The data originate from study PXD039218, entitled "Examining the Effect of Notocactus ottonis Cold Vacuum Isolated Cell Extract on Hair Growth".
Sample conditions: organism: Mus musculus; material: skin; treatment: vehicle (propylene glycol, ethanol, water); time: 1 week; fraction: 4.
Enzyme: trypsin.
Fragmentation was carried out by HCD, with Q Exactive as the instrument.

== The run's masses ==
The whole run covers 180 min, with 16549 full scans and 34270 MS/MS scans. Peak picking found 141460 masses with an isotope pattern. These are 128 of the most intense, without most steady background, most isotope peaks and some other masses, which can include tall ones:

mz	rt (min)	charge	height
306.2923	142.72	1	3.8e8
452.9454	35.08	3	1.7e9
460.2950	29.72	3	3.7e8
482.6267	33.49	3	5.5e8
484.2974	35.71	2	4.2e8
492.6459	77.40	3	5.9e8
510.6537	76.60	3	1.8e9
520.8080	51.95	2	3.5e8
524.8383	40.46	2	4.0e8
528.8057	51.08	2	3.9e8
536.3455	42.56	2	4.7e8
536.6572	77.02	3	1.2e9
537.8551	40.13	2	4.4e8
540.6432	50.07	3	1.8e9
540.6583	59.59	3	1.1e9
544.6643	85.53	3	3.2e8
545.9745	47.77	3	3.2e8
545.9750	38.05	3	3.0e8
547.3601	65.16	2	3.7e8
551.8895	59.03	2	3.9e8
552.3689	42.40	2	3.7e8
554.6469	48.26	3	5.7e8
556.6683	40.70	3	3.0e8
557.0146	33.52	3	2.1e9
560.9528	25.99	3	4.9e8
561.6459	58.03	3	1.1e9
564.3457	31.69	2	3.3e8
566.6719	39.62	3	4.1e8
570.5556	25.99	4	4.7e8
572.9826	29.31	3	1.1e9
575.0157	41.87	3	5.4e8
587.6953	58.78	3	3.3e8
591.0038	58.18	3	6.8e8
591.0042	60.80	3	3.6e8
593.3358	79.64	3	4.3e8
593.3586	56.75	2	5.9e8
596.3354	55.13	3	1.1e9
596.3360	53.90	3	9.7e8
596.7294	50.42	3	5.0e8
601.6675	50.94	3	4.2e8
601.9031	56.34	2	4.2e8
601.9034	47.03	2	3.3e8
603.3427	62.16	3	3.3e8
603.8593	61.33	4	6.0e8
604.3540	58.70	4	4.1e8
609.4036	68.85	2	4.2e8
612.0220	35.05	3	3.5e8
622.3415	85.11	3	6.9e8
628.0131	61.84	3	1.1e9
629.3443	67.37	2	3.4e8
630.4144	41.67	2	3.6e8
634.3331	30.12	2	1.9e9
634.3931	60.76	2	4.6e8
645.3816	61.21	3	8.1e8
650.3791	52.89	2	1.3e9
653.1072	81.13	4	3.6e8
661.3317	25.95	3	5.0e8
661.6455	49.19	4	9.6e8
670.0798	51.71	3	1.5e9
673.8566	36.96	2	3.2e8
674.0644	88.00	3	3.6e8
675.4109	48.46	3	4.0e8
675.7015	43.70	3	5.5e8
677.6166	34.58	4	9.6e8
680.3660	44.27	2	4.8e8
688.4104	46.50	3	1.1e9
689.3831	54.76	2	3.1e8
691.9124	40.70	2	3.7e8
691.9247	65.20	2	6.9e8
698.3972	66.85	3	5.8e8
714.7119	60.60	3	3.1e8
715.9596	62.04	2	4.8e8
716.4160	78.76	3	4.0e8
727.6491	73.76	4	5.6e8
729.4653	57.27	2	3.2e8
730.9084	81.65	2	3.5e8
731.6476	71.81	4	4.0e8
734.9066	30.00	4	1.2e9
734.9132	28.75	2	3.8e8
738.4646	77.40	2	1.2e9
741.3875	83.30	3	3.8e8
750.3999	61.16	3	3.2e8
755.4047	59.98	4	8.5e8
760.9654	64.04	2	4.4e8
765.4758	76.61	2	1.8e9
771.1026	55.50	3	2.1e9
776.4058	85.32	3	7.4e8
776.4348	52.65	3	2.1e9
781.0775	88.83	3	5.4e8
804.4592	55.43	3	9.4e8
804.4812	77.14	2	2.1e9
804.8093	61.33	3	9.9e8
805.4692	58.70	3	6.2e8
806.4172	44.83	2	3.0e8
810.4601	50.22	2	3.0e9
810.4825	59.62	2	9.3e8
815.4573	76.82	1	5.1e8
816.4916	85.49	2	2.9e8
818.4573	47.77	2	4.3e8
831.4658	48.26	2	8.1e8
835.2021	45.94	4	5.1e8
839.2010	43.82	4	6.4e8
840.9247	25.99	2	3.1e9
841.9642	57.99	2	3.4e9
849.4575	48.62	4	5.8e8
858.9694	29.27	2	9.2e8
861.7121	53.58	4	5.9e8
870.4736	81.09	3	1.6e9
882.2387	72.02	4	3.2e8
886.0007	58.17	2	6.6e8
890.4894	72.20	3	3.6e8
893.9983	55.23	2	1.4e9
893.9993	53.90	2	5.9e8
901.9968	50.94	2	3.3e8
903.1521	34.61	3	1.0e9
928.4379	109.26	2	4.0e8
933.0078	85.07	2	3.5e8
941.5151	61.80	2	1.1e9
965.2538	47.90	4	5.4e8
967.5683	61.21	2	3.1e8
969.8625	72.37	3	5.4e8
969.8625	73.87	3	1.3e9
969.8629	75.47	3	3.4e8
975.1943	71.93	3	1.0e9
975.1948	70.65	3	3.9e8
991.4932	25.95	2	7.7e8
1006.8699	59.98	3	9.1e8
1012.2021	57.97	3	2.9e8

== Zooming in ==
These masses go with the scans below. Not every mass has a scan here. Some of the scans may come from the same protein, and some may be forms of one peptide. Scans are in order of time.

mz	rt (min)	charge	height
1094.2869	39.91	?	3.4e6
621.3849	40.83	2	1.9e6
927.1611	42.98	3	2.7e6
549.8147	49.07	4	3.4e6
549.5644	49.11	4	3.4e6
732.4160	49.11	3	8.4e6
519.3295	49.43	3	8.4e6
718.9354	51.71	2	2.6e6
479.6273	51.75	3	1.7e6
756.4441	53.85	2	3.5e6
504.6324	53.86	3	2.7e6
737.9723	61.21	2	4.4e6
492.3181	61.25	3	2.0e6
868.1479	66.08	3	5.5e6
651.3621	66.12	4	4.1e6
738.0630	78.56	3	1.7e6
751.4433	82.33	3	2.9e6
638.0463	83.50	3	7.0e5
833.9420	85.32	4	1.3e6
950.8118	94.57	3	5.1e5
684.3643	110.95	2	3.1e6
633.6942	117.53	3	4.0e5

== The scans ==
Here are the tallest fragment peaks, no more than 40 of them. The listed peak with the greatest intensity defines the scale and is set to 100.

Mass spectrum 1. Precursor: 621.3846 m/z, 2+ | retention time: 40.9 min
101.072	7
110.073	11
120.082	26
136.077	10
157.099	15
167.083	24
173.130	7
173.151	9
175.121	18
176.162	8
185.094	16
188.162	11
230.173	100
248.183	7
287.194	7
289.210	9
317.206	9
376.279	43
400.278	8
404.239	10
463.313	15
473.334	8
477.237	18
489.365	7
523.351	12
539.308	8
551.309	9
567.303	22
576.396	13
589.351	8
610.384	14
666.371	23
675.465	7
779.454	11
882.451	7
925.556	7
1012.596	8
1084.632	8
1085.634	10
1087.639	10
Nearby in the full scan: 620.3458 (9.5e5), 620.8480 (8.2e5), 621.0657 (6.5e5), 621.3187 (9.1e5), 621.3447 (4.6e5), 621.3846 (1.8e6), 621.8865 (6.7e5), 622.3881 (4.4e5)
Suggested sequence: [TMT6plex]-SSYVLSK[TMT6plex]
Est. probability: 99%
Source protein: Glycerol-3-phosphate dehydrogenase, mitochondrial (Gpd2, Q64521, Mus musculus)
Fragment matches: Y immonium at 136.077; tag ion at 230.173; a1 at 289.210; b1 at 317.206; y1 at 376.279; b2 at 404.239; y2 at 463.313; a3 at 539.308; b3 at 567.303; y3 at 576.396; b4 at 666.371; y4 at 675.465; b5 at 779.454; y6 at 925.556

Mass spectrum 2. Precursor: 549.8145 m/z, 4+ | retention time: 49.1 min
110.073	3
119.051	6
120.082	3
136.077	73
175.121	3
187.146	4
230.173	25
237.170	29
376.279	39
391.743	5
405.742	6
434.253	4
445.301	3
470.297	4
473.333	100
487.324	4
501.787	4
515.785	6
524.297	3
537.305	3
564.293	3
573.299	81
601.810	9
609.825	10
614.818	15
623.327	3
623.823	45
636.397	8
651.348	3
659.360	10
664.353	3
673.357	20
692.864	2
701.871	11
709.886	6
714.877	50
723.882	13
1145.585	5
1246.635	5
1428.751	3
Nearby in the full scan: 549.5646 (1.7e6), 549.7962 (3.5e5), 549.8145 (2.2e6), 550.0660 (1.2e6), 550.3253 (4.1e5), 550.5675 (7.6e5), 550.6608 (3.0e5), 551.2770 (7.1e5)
Suggested sequence: [TMT6plex]-TRPPEGYDTVTLYPK[TMT6plex] via the M+1 peak
Est. probability: 99%
Source protein: PDZ and LIM domain protein 3 (Pdlim3, O70209, Mus musculus)
Fragment matches: Y immonium at 136.077; tag ion at 230.173; y2++ at 237.170; y1 at 376.279; b5++ at 405.742; b6++ at 434.253; b2-NH3 at 470.297; y2 at 473.333; b2 at 487.324; b7++ at 515.785; b8-H2O++ at 564.293; b8++ at 573.299; b9-H2O++ at 614.818; b9++ at 623.823; y3 at 636.397; b10-H2O++ at 664.353; b10++ at 673.357; b11-H2O++ at 714.877; b11++ at 723.882; b8 at 1145.585; b9 at 1246.635; b11-H2O at 1428.751

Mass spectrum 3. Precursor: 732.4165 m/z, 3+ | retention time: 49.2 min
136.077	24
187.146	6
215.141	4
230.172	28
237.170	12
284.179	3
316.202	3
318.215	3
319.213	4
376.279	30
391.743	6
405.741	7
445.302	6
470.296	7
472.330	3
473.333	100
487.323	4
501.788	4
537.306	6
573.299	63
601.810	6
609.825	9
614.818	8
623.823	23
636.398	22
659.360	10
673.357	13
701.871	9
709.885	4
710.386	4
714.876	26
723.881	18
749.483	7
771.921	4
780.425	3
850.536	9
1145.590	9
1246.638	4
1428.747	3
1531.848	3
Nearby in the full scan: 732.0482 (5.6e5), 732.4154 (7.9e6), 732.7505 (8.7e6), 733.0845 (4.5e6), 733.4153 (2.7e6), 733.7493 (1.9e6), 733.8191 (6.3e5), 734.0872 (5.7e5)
Suggested sequence: [TMT6plex]-TRPPEGYDTVTLYPK[TMT6plex]
Est. probability: 99%
Source protein: PDZ and LIM domain protein 3 (Pdlim3, O70209, Mus musculus)
Fragment matches: Y immonium at 136.077; internal TL-CO at 187.146; internal TL at 215.141; tag ion at 230.172; y2++ at 237.170; b3-NH3++ at 284.179; y1 at 376.279; b5++ at 405.741; b2-NH3 at 470.296; y2 at 473.333; b2 at 487.323; b8++ at 573.299; b9-H2O++ at 614.818; b9++ at 623.823; y3 at 636.398; b10++ at 673.357; b11-H2O++ at 714.876; b11++ at 723.881; y4 at 749.483; b12++ at 780.425; y5 at 850.536; b8 at 1145.590; b9 at 1246.638; b11-H2O at 1428.747

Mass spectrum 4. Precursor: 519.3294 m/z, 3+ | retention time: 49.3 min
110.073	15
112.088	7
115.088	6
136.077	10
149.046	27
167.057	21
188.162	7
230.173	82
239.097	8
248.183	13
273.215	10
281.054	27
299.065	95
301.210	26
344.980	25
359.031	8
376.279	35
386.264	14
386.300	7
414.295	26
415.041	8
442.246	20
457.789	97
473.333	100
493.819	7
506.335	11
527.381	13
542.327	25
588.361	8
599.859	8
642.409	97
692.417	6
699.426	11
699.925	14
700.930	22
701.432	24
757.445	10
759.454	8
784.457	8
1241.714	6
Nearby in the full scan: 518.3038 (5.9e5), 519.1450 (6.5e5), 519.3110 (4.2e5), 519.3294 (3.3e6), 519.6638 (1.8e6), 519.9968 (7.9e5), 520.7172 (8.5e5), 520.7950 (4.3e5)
Suggested sequence: [TMT6plex]-ALLDIGRDPK[TMT6plex]
Est. probability: 99%
Source protein: Complement factor B (Cfb, P04186, Mus musculus)
Fragment matches: R-NH3 immonium at 112.088; tag ion at 230.173; a1 at 273.215; b1 at 301.210; y1 at 376.279; a2 at 386.300; b2 at 414.295; internal DIGR at 442.246; y6++ at 457.789; y2 at 473.333; b3 at 527.381; b8++ at 542.327; y3 at 588.361; b4 at 642.409; y5-NH3 at 784.457

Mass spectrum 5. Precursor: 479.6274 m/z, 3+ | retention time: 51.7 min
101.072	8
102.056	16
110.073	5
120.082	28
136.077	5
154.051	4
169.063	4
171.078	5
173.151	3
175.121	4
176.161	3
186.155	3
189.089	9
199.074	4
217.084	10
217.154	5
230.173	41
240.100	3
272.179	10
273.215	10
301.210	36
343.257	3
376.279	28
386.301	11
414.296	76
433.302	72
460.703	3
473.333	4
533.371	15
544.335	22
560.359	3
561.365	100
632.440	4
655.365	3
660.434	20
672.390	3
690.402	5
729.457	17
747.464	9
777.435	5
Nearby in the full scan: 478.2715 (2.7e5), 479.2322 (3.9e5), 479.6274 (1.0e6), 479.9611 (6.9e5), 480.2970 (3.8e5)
Suggested sequence: [TMT6plex]-ALFVSEQGK[TMT6plex]
Est. probability: 99%
Source protein: Complement factor B (Cfb, P04186, Mus musculus)
Fragment matches: Q immonium at 101.072; E immonium at 102.056; F immonium at 120.082; internal SE-CO at 189.089; internal SE-H2O at 199.074; internal SE at 217.084; y2++ at 217.154; tag ion at 230.173; a1 at 273.215; b1 at 301.210; y1 at 376.279; a2 at 386.301; b2 at 414.296; y2 at 433.302; a3 at 533.371; y3-NH3 at 544.335; b3 at 561.365; a4 at 632.440; b4 at 660.434; y4-H2O at 672.390; y4 at 690.402; b5-H2O at 729.457; b5 at 747.464; y5 at 777.435

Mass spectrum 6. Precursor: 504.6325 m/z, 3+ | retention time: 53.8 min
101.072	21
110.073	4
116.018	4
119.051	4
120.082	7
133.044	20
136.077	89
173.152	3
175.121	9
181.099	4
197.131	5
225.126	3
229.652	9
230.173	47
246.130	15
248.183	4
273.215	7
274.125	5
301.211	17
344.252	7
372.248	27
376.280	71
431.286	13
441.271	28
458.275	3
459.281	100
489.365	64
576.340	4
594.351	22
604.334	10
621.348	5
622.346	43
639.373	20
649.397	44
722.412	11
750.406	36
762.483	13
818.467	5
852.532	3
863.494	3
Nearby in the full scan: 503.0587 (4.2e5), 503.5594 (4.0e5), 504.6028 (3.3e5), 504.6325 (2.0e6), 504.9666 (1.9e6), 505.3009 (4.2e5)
Suggested sequence: [TMT6plex]-AASYQLC[Carbamidomethyl]LK[TMT6plex]
Est. probability: 99%
Source protein: PDZ and LIM domain protein 3 (Pdlim3, O70209, Mus musculus)
Fragment matches: Q immonium at 101.072; C(cam) immonium at 133.044; Y immonium at 136.077; tag ion at 230.173; internal LC[Carbamidomethyl]-CO at 246.130; a1 at 273.215; internal LC[Carbamidomethyl] at 274.125; b1 at 301.211; a2 at 344.252; b2 at 372.248; y1 at 376.280; a3 at 431.286; b3-H2O at 441.271; b3 at 459.281; y2 at 489.365; a4 at 594.351; b4-H2O at 604.334; b4 at 622.346; y3 at 649.397; a5 at 722.412; b5 at 750.406; y4 at 762.483; b6 at 863.494

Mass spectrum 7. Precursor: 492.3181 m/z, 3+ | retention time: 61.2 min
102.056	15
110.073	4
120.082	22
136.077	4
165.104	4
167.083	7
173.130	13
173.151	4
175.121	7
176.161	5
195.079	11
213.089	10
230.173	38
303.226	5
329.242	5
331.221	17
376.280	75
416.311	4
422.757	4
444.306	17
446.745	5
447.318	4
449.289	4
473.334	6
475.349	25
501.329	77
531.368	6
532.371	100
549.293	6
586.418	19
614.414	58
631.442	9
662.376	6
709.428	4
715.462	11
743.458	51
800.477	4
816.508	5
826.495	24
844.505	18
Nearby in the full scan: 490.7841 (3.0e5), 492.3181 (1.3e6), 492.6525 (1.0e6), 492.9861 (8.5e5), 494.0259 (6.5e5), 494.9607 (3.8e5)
Suggested sequence: [TMT6plex]-TIGLETVGVK[TMT6plex]
Est. probability: 99%
Source protein: Thioredoxin reductase 1, cytoplasmic (Txnrd1, Q9JMH6, Mus musculus)
Fragment matches: E immonium at 102.056; tag ion at 230.173; a1 at 303.226; b1 at 331.221; y1 at 376.280; a2 at 416.311; y6-NH3++ at 422.757; b2 at 444.306; a3 at 473.334; y2 at 475.349; b3 at 501.329; y3 at 532.371; a4 at 586.418; b4 at 614.414; y4 at 631.442; y5-NH3 at 715.462; b5 at 743.458; a6 at 816.508; b6-H2O at 826.495; b6 at 844.505

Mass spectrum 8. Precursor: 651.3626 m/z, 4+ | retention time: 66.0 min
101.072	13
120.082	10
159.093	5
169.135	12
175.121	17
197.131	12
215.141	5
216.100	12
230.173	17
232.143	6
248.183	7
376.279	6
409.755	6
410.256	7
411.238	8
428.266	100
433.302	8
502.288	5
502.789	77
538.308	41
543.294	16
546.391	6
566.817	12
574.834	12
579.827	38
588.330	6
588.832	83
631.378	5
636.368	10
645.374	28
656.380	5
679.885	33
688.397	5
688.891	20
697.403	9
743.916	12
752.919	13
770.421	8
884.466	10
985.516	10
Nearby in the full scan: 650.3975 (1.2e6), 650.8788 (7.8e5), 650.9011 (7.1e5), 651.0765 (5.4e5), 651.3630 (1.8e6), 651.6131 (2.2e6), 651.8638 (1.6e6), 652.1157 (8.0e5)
Suggested sequence: [TMT6plex]-K[TMT6plex]AC[Carbamidomethyl]ADATLSQITNNIDPVGR
Est. probability: 99%
Source protein: Guanine nucleotide-binding protein G(I)/G(S)/G(T) subunit beta-1 (Gnb1, P62874, Mus musculus)
Fragment matches: Q immonium at 101.072; internal PV-CO at 169.135; y1 at 175.121; internal PV at 197.131; internal TL at 215.141; internal SQ at 216.100; tag ion at 230.173; y2 at 232.143; b3++ at 409.755; y4-H2O at 410.256; y4-NH3 at 411.238; y4 at 428.266; b5++ at 502.789; b6++ at 538.308; y5 at 543.294; b7-H2O++ at 579.827; b7++ at 588.832; b8-H2O++ at 636.368; b8++ at 645.374; y6 at 656.380; b9-H2O++ at 679.885; b9++ at 688.891; b10-H2O++ at 743.916; b10++ at 752.919; y7 at 770.421; y8 at 884.466; y9 at 985.516

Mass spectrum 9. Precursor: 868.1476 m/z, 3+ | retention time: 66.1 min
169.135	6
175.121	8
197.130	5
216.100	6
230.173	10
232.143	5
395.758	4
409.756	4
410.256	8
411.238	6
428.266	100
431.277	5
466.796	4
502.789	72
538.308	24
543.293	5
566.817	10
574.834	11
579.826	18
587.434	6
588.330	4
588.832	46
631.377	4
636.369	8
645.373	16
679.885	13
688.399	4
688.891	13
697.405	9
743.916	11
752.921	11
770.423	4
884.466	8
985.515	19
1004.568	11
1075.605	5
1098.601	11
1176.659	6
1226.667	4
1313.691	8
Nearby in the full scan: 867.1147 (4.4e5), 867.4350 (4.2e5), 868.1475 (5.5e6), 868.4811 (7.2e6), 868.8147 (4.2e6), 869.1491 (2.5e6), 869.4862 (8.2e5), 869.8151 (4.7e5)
The same neutral mass as scan 8, in a different charge state and at about the same time. Recurring here: that scan's b10++, y1, y2, y4, y5, y7, y8 and y9.
Suggested sequence: [TMT6plex]-K[TMT6plex]AC[Carbamidomethyl]ADATLSQITNNIDPVGR
Est. probability: 99%
Source protein: Guanine nucleotide-binding protein G(I)/G(S)/G(T) subunit beta-1 (Gnb1, P62874, Mus musculus)
Fragment matches: internal PV-CO at 169.135; y1 at 175.121; internal PV at 197.130; internal SQ at 216.100; tag ion at 230.173; y2 at 232.143; b3++ at 409.756; y4-H2O at 410.256; y4-NH3 at 411.238; y4 at 428.266; b5++ at 502.789; b6++ at 538.308; y5 at 543.293; b7-H2O++ at 579.826; b1 at 587.434; b7++ at 588.832; b8-H2O++ at 636.369; b8++ at 645.373; b9-H2O++ at 679.885; b9++ at 688.891; b10-H2O++ at 743.916; b10++ at 752.921; y7 at 770.423; y8 at 884.466; y9 at 985.515; b5 at 1004.568; b6 at 1075.605; y10 at 1098.601; b7 at 1176.659; y11 at 1226.667; y12 at 1313.691

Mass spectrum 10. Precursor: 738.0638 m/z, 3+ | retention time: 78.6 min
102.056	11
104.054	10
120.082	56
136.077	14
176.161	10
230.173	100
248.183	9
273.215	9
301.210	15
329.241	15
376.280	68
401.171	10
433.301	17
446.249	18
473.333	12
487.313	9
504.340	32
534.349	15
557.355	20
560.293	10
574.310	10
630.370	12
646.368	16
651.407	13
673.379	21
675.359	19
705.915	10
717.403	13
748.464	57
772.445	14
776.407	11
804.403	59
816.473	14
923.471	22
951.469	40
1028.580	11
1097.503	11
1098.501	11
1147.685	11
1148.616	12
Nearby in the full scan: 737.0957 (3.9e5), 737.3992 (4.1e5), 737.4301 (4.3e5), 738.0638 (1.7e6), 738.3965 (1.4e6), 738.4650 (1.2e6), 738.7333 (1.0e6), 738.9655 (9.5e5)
Suggested sequence: [TMT6plex]-TDQTEFIPSTDPFQK[TMT6plex]
Est. probability: 99%
Source protein: Coiled-coil domain-containing protein 134 (Ccdc134, Q8C7V8, Mus musculus)
Fragment matches: E immonium at 102.056; F immonium at 120.082; tag ion at 230.173; y1 at 376.280; internal PSTD at 401.171; b2 at 446.249; y2-NH3 at 487.313; y2 at 504.340; b3 at 574.310; y3 at 651.407; b4 at 675.359; y4 at 748.464; a5 at 776.407; b5 at 804.403; a6 at 923.471; b6 at 951.469; y8 at 1148.616

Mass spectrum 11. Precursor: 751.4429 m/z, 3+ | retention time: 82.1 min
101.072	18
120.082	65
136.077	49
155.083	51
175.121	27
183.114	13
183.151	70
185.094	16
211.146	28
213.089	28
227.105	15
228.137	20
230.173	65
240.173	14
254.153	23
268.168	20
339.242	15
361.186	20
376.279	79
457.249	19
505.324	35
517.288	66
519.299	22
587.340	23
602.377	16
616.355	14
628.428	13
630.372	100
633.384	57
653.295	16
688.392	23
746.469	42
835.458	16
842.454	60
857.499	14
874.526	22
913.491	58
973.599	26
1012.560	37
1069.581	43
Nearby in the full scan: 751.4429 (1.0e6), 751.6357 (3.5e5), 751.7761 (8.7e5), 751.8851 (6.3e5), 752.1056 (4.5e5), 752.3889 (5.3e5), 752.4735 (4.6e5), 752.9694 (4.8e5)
Suggested sequence: [TMT6plex]-SAELPDAVGPIVQLQEK[TMT6plex]
Est. probability: 99%
Source protein: KH domain-containing RNA-binding protein QKI (Qki, Q9QYS9, Mus musculus)
Fragment matches: Q immonium at 101.072; internal GP at 155.083; internal LP-CO at 183.151; internal PD-CO at 185.094; internal LP at 211.146; internal PD at 213.089; internal VQ at 228.137; tag ion at 230.173; internal VGP at 254.153; internal GPI at 268.168; y1 at 376.279; y2 at 505.324; b3 at 517.288; a4 at 602.377; y3-NH3 at 616.355; b4 at 630.372; y3 at 633.384; y4 at 746.469; b6 at 842.454; y5-NH3 at 857.499; y5 at 874.526; b7 at 913.491; y6 at 973.599; b8 at 1012.560; b9 at 1069.581

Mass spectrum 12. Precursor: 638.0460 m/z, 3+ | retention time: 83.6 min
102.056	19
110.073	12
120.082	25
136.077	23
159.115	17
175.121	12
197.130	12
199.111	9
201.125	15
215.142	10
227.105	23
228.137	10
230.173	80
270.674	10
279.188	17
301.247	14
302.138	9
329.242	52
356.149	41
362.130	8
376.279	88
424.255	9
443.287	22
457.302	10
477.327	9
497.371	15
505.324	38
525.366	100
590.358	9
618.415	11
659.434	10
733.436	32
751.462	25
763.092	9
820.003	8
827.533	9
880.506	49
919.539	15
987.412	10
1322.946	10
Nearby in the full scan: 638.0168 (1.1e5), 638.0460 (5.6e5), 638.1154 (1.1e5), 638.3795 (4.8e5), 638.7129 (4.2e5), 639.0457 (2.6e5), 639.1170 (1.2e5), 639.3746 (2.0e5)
Suggested sequence: [TMT6plex]-VPVPEEISVDLEK[TMT6plex]
Est. probability: 99%
Source protein: Rho guanine nucleotide exchange factor 12 (Arhgef12, Q8R4H2, Mus musculus)
Fragment matches: E immonium at 102.056; internal PV at 197.130; internal PE-CO at 199.111; internal IS at 201.125; internal PE at 227.105; tag ion at 230.173; a1 at 301.247; internal SVD at 302.138; b1 at 329.242; internal PEE at 356.149; y1 at 376.279; a3 at 497.371; y2 at 505.324; b3 at 525.366; y3 at 618.415; y4 at 733.436; b5 at 751.462; b6 at 880.506; y6 at 919.539

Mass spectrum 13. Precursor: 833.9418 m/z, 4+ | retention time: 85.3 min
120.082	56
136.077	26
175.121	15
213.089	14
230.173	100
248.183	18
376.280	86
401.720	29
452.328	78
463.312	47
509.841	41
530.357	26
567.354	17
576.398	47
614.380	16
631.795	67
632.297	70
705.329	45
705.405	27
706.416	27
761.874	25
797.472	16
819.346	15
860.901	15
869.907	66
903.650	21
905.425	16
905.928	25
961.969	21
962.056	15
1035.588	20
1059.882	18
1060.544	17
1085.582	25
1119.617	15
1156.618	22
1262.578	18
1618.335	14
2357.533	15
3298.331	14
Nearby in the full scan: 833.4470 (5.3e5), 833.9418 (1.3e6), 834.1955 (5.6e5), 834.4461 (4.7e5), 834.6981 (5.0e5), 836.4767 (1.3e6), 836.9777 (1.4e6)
Suggested sequence: [TMT6plex]-DSVRDSEEDFLTDAIFEDDGIK[TMT6plex]K[TMT6plex] via the M+1 peak
Est. probability: 99%
Source protein: Caspase-1 (Casp1, P29452, Mus musculus)
Fragment matches: F immonium at 120.082; tag ion at 230.173; y1 at 376.280; b5++ at 401.720; y4++ at 452.328; y5++ at 509.841; y6++ at 567.354; b9++ at 631.795; b9++ isotope at 632.297; b10++ at 705.329; y8++ at 705.405; b11++ at 761.874; y10++ at 797.472; b13-H2O++ at 860.901; b13++ at 869.907; y4 at 903.650; b14++ at 905.425; b14++ isotope at 905.928; b15++ at 961.969; y13++ at 962.056; y14++ at 1035.588; b9 at 1262.578

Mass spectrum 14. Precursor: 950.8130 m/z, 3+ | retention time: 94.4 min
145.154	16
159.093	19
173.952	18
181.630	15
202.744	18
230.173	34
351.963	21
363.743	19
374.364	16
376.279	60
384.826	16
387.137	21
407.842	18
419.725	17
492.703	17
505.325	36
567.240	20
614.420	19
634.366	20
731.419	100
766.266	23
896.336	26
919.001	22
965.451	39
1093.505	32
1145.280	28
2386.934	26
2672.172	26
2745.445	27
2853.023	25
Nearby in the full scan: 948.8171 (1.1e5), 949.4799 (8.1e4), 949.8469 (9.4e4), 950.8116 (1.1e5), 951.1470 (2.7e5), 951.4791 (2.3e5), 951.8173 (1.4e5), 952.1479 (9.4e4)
Suggested sequence: [TMT6plex]-VYENDDQLLWDPEC[Carbamidomethyl]LPEEK[TMT6plex]
Est. probability: 90%
Source protein: Mesoderm induction early response protein 1 (Mier1, Q5UAK0, Mus musculus)
Fragment matches: W immonium at 159.093; tag ion at 230.173; y1 at 376.279; internal PEC[Carbamidomethyl] at 387.137; y2 at 505.325; y3 at 634.366; y4 at 731.419; b6 at 965.451; b7 at 1093.505

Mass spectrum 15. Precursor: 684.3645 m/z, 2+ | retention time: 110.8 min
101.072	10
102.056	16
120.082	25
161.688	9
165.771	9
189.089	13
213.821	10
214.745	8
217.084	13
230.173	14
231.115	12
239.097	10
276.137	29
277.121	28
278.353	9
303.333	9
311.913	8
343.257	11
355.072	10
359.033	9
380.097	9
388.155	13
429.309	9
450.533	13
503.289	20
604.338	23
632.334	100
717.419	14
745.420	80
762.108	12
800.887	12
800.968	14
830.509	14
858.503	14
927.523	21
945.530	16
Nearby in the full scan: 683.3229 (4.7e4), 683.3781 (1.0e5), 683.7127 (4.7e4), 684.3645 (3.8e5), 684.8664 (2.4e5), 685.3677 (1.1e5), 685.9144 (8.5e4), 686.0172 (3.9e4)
Suggested sequence: [TMT6plex]-LC[Carbamidomethyl]ELLSEQF
Est. probability: 99%
Source protein: AP-2 complex subunit alpha-2 (Ap2a2, P17427, Mus musculus)
Fragment matches: Q immonium at 101.072; E immonium at 102.056; F immonium at 120.082; internal SE-CO at 189.089; internal SE at 217.084; tag ion at 230.173; y2-H2O at 276.137; y2-NH3 at 277.121; b1 at 343.257; b2 at 503.289; a3 at 604.338; b3 at 632.334; a4 at 717.419; b4 at 745.420; a5 at 830.509; b5 at 858.503; b6-H2O at 927.523; b6 at 945.530

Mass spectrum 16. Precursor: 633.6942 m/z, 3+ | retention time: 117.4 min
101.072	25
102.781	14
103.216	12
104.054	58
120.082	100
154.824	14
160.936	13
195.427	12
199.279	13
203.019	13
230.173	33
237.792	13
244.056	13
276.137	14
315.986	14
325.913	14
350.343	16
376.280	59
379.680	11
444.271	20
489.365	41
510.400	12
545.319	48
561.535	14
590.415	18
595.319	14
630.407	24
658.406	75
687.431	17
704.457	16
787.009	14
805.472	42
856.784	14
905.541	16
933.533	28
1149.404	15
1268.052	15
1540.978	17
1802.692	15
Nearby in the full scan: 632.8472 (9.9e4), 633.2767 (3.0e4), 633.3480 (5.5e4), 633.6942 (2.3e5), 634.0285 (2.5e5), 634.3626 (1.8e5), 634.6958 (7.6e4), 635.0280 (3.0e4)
Suggested sequence: [TMT6plex]-VDTIFQMMNTLK[TMT6plex]
Est. probability: 99%
Source protein: Caspase-1 (Casp1, P29452, Mus musculus)
Fragment matches: Q immonium at 101.072; M immonium at 104.054; F immonium at 120.082; tag ion at 230.173; internal FQ at 276.137; y1 at 376.280; b2 at 444.271; y2 at 489.365; b3 at 545.319; y3 at 590.415; a4 at 630.407; b4 at 658.406; y4-NH3 at 687.431; y4 at 704.457; b5 at 805.472; a6 at 905.541; b6 at 933.533

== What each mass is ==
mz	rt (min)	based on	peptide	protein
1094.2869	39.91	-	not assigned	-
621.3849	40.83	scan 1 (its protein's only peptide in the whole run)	[TMT6plex]-SSYVLSK[TMT6plex]	Gpd2 (rests on one peptide)
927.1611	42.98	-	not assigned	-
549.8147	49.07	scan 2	[TMT6plex]-TRPPEGYDTVTLYPK[TMT6plex] via the M+1 peak	Pdlim3
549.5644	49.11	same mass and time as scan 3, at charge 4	[TMT6plex]-TRPPEGYDTVTLYPK[TMT6plex]	Pdlim3
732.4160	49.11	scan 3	[TMT6plex]-TRPPEGYDTVTLYPK[TMT6plex]	Pdlim3
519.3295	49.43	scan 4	[TMT6plex]-ALLDIGRDPK[TMT6plex]	Cfb
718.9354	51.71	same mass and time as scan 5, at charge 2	[TMT6plex]-ALFVSEQGK[TMT6plex]	Cfb
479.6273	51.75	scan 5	[TMT6plex]-ALFVSEQGK[TMT6plex]	Cfb
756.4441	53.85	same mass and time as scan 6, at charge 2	[TMT6plex]-AASYQLC[Carbamidomethyl]LK[TMT6plex]	Pdlim3
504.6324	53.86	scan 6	[TMT6plex]-AASYQLC[Carbamidomethyl]LK[TMT6plex]	Pdlim3
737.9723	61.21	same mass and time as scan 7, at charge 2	[TMT6plex]-TIGLETVGVK[TMT6plex]	Txnrd1
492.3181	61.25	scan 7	[TMT6plex]-TIGLETVGVK[TMT6plex]	Txnrd1
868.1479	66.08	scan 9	[TMT6plex]-K[TMT6plex]AC[Carbamidomethyl]ADATLSQITNNIDPVGR	Gnb1
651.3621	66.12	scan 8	[TMT6plex]-K[TMT6plex]AC[Carbamidomethyl]ADATLSQITNNIDPVGR	Gnb1
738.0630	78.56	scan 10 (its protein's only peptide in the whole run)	[TMT6plex]-TDQTEFIPSTDPFQK[TMT6plex]	Ccdc134 (rests on one peptide)
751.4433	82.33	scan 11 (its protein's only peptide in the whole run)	[TMT6plex]-SAELPDAVGPIVQLQEK[TMT6plex]	Qki (rests on one peptide)
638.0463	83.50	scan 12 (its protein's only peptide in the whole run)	[TMT6plex]-VPVPEEISVDLEK[TMT6plex]	Arhgef12 (rests on one peptide)
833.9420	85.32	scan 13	[TMT6plex]-DSVRDSEEDFLTDAIFEDDGIK[TMT6plex]K[TMT6plex] via the M+1 peak	Casp1
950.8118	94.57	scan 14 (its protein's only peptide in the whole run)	[TMT6plex]-VYENDDQLLWDPEC[Carbamidomethyl]LPEEK[TMT6plex]	Mier1 (rests on one peptide)
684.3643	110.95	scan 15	[TMT6plex]-LC[Carbamidomethyl]ELLSEQF	Ap2a2
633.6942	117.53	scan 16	[TMT6plex]-VDTIFQMMNTLK[TMT6plex]	Casp1

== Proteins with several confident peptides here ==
- Scans 2, 3 and 6: 2 peptides of PDZ and LIM domain protein 3 (Pdlim3, O70209, Mus musculus). These scans cover residues 71-79 and 301-315 of its 316 residues.
- Scans 4 and 5: 2 peptides of Complement factor B (Cfb, P04186, Mus musculus). These scans cover residues 404-413 and 627-635 of its 761 residues.
- Scans 13 and 16: 2 peptides of Caspase-1 (Casp1, P29452, Mus musculus). These scans cover residues 257-268 and 296-318 of its 402 residues.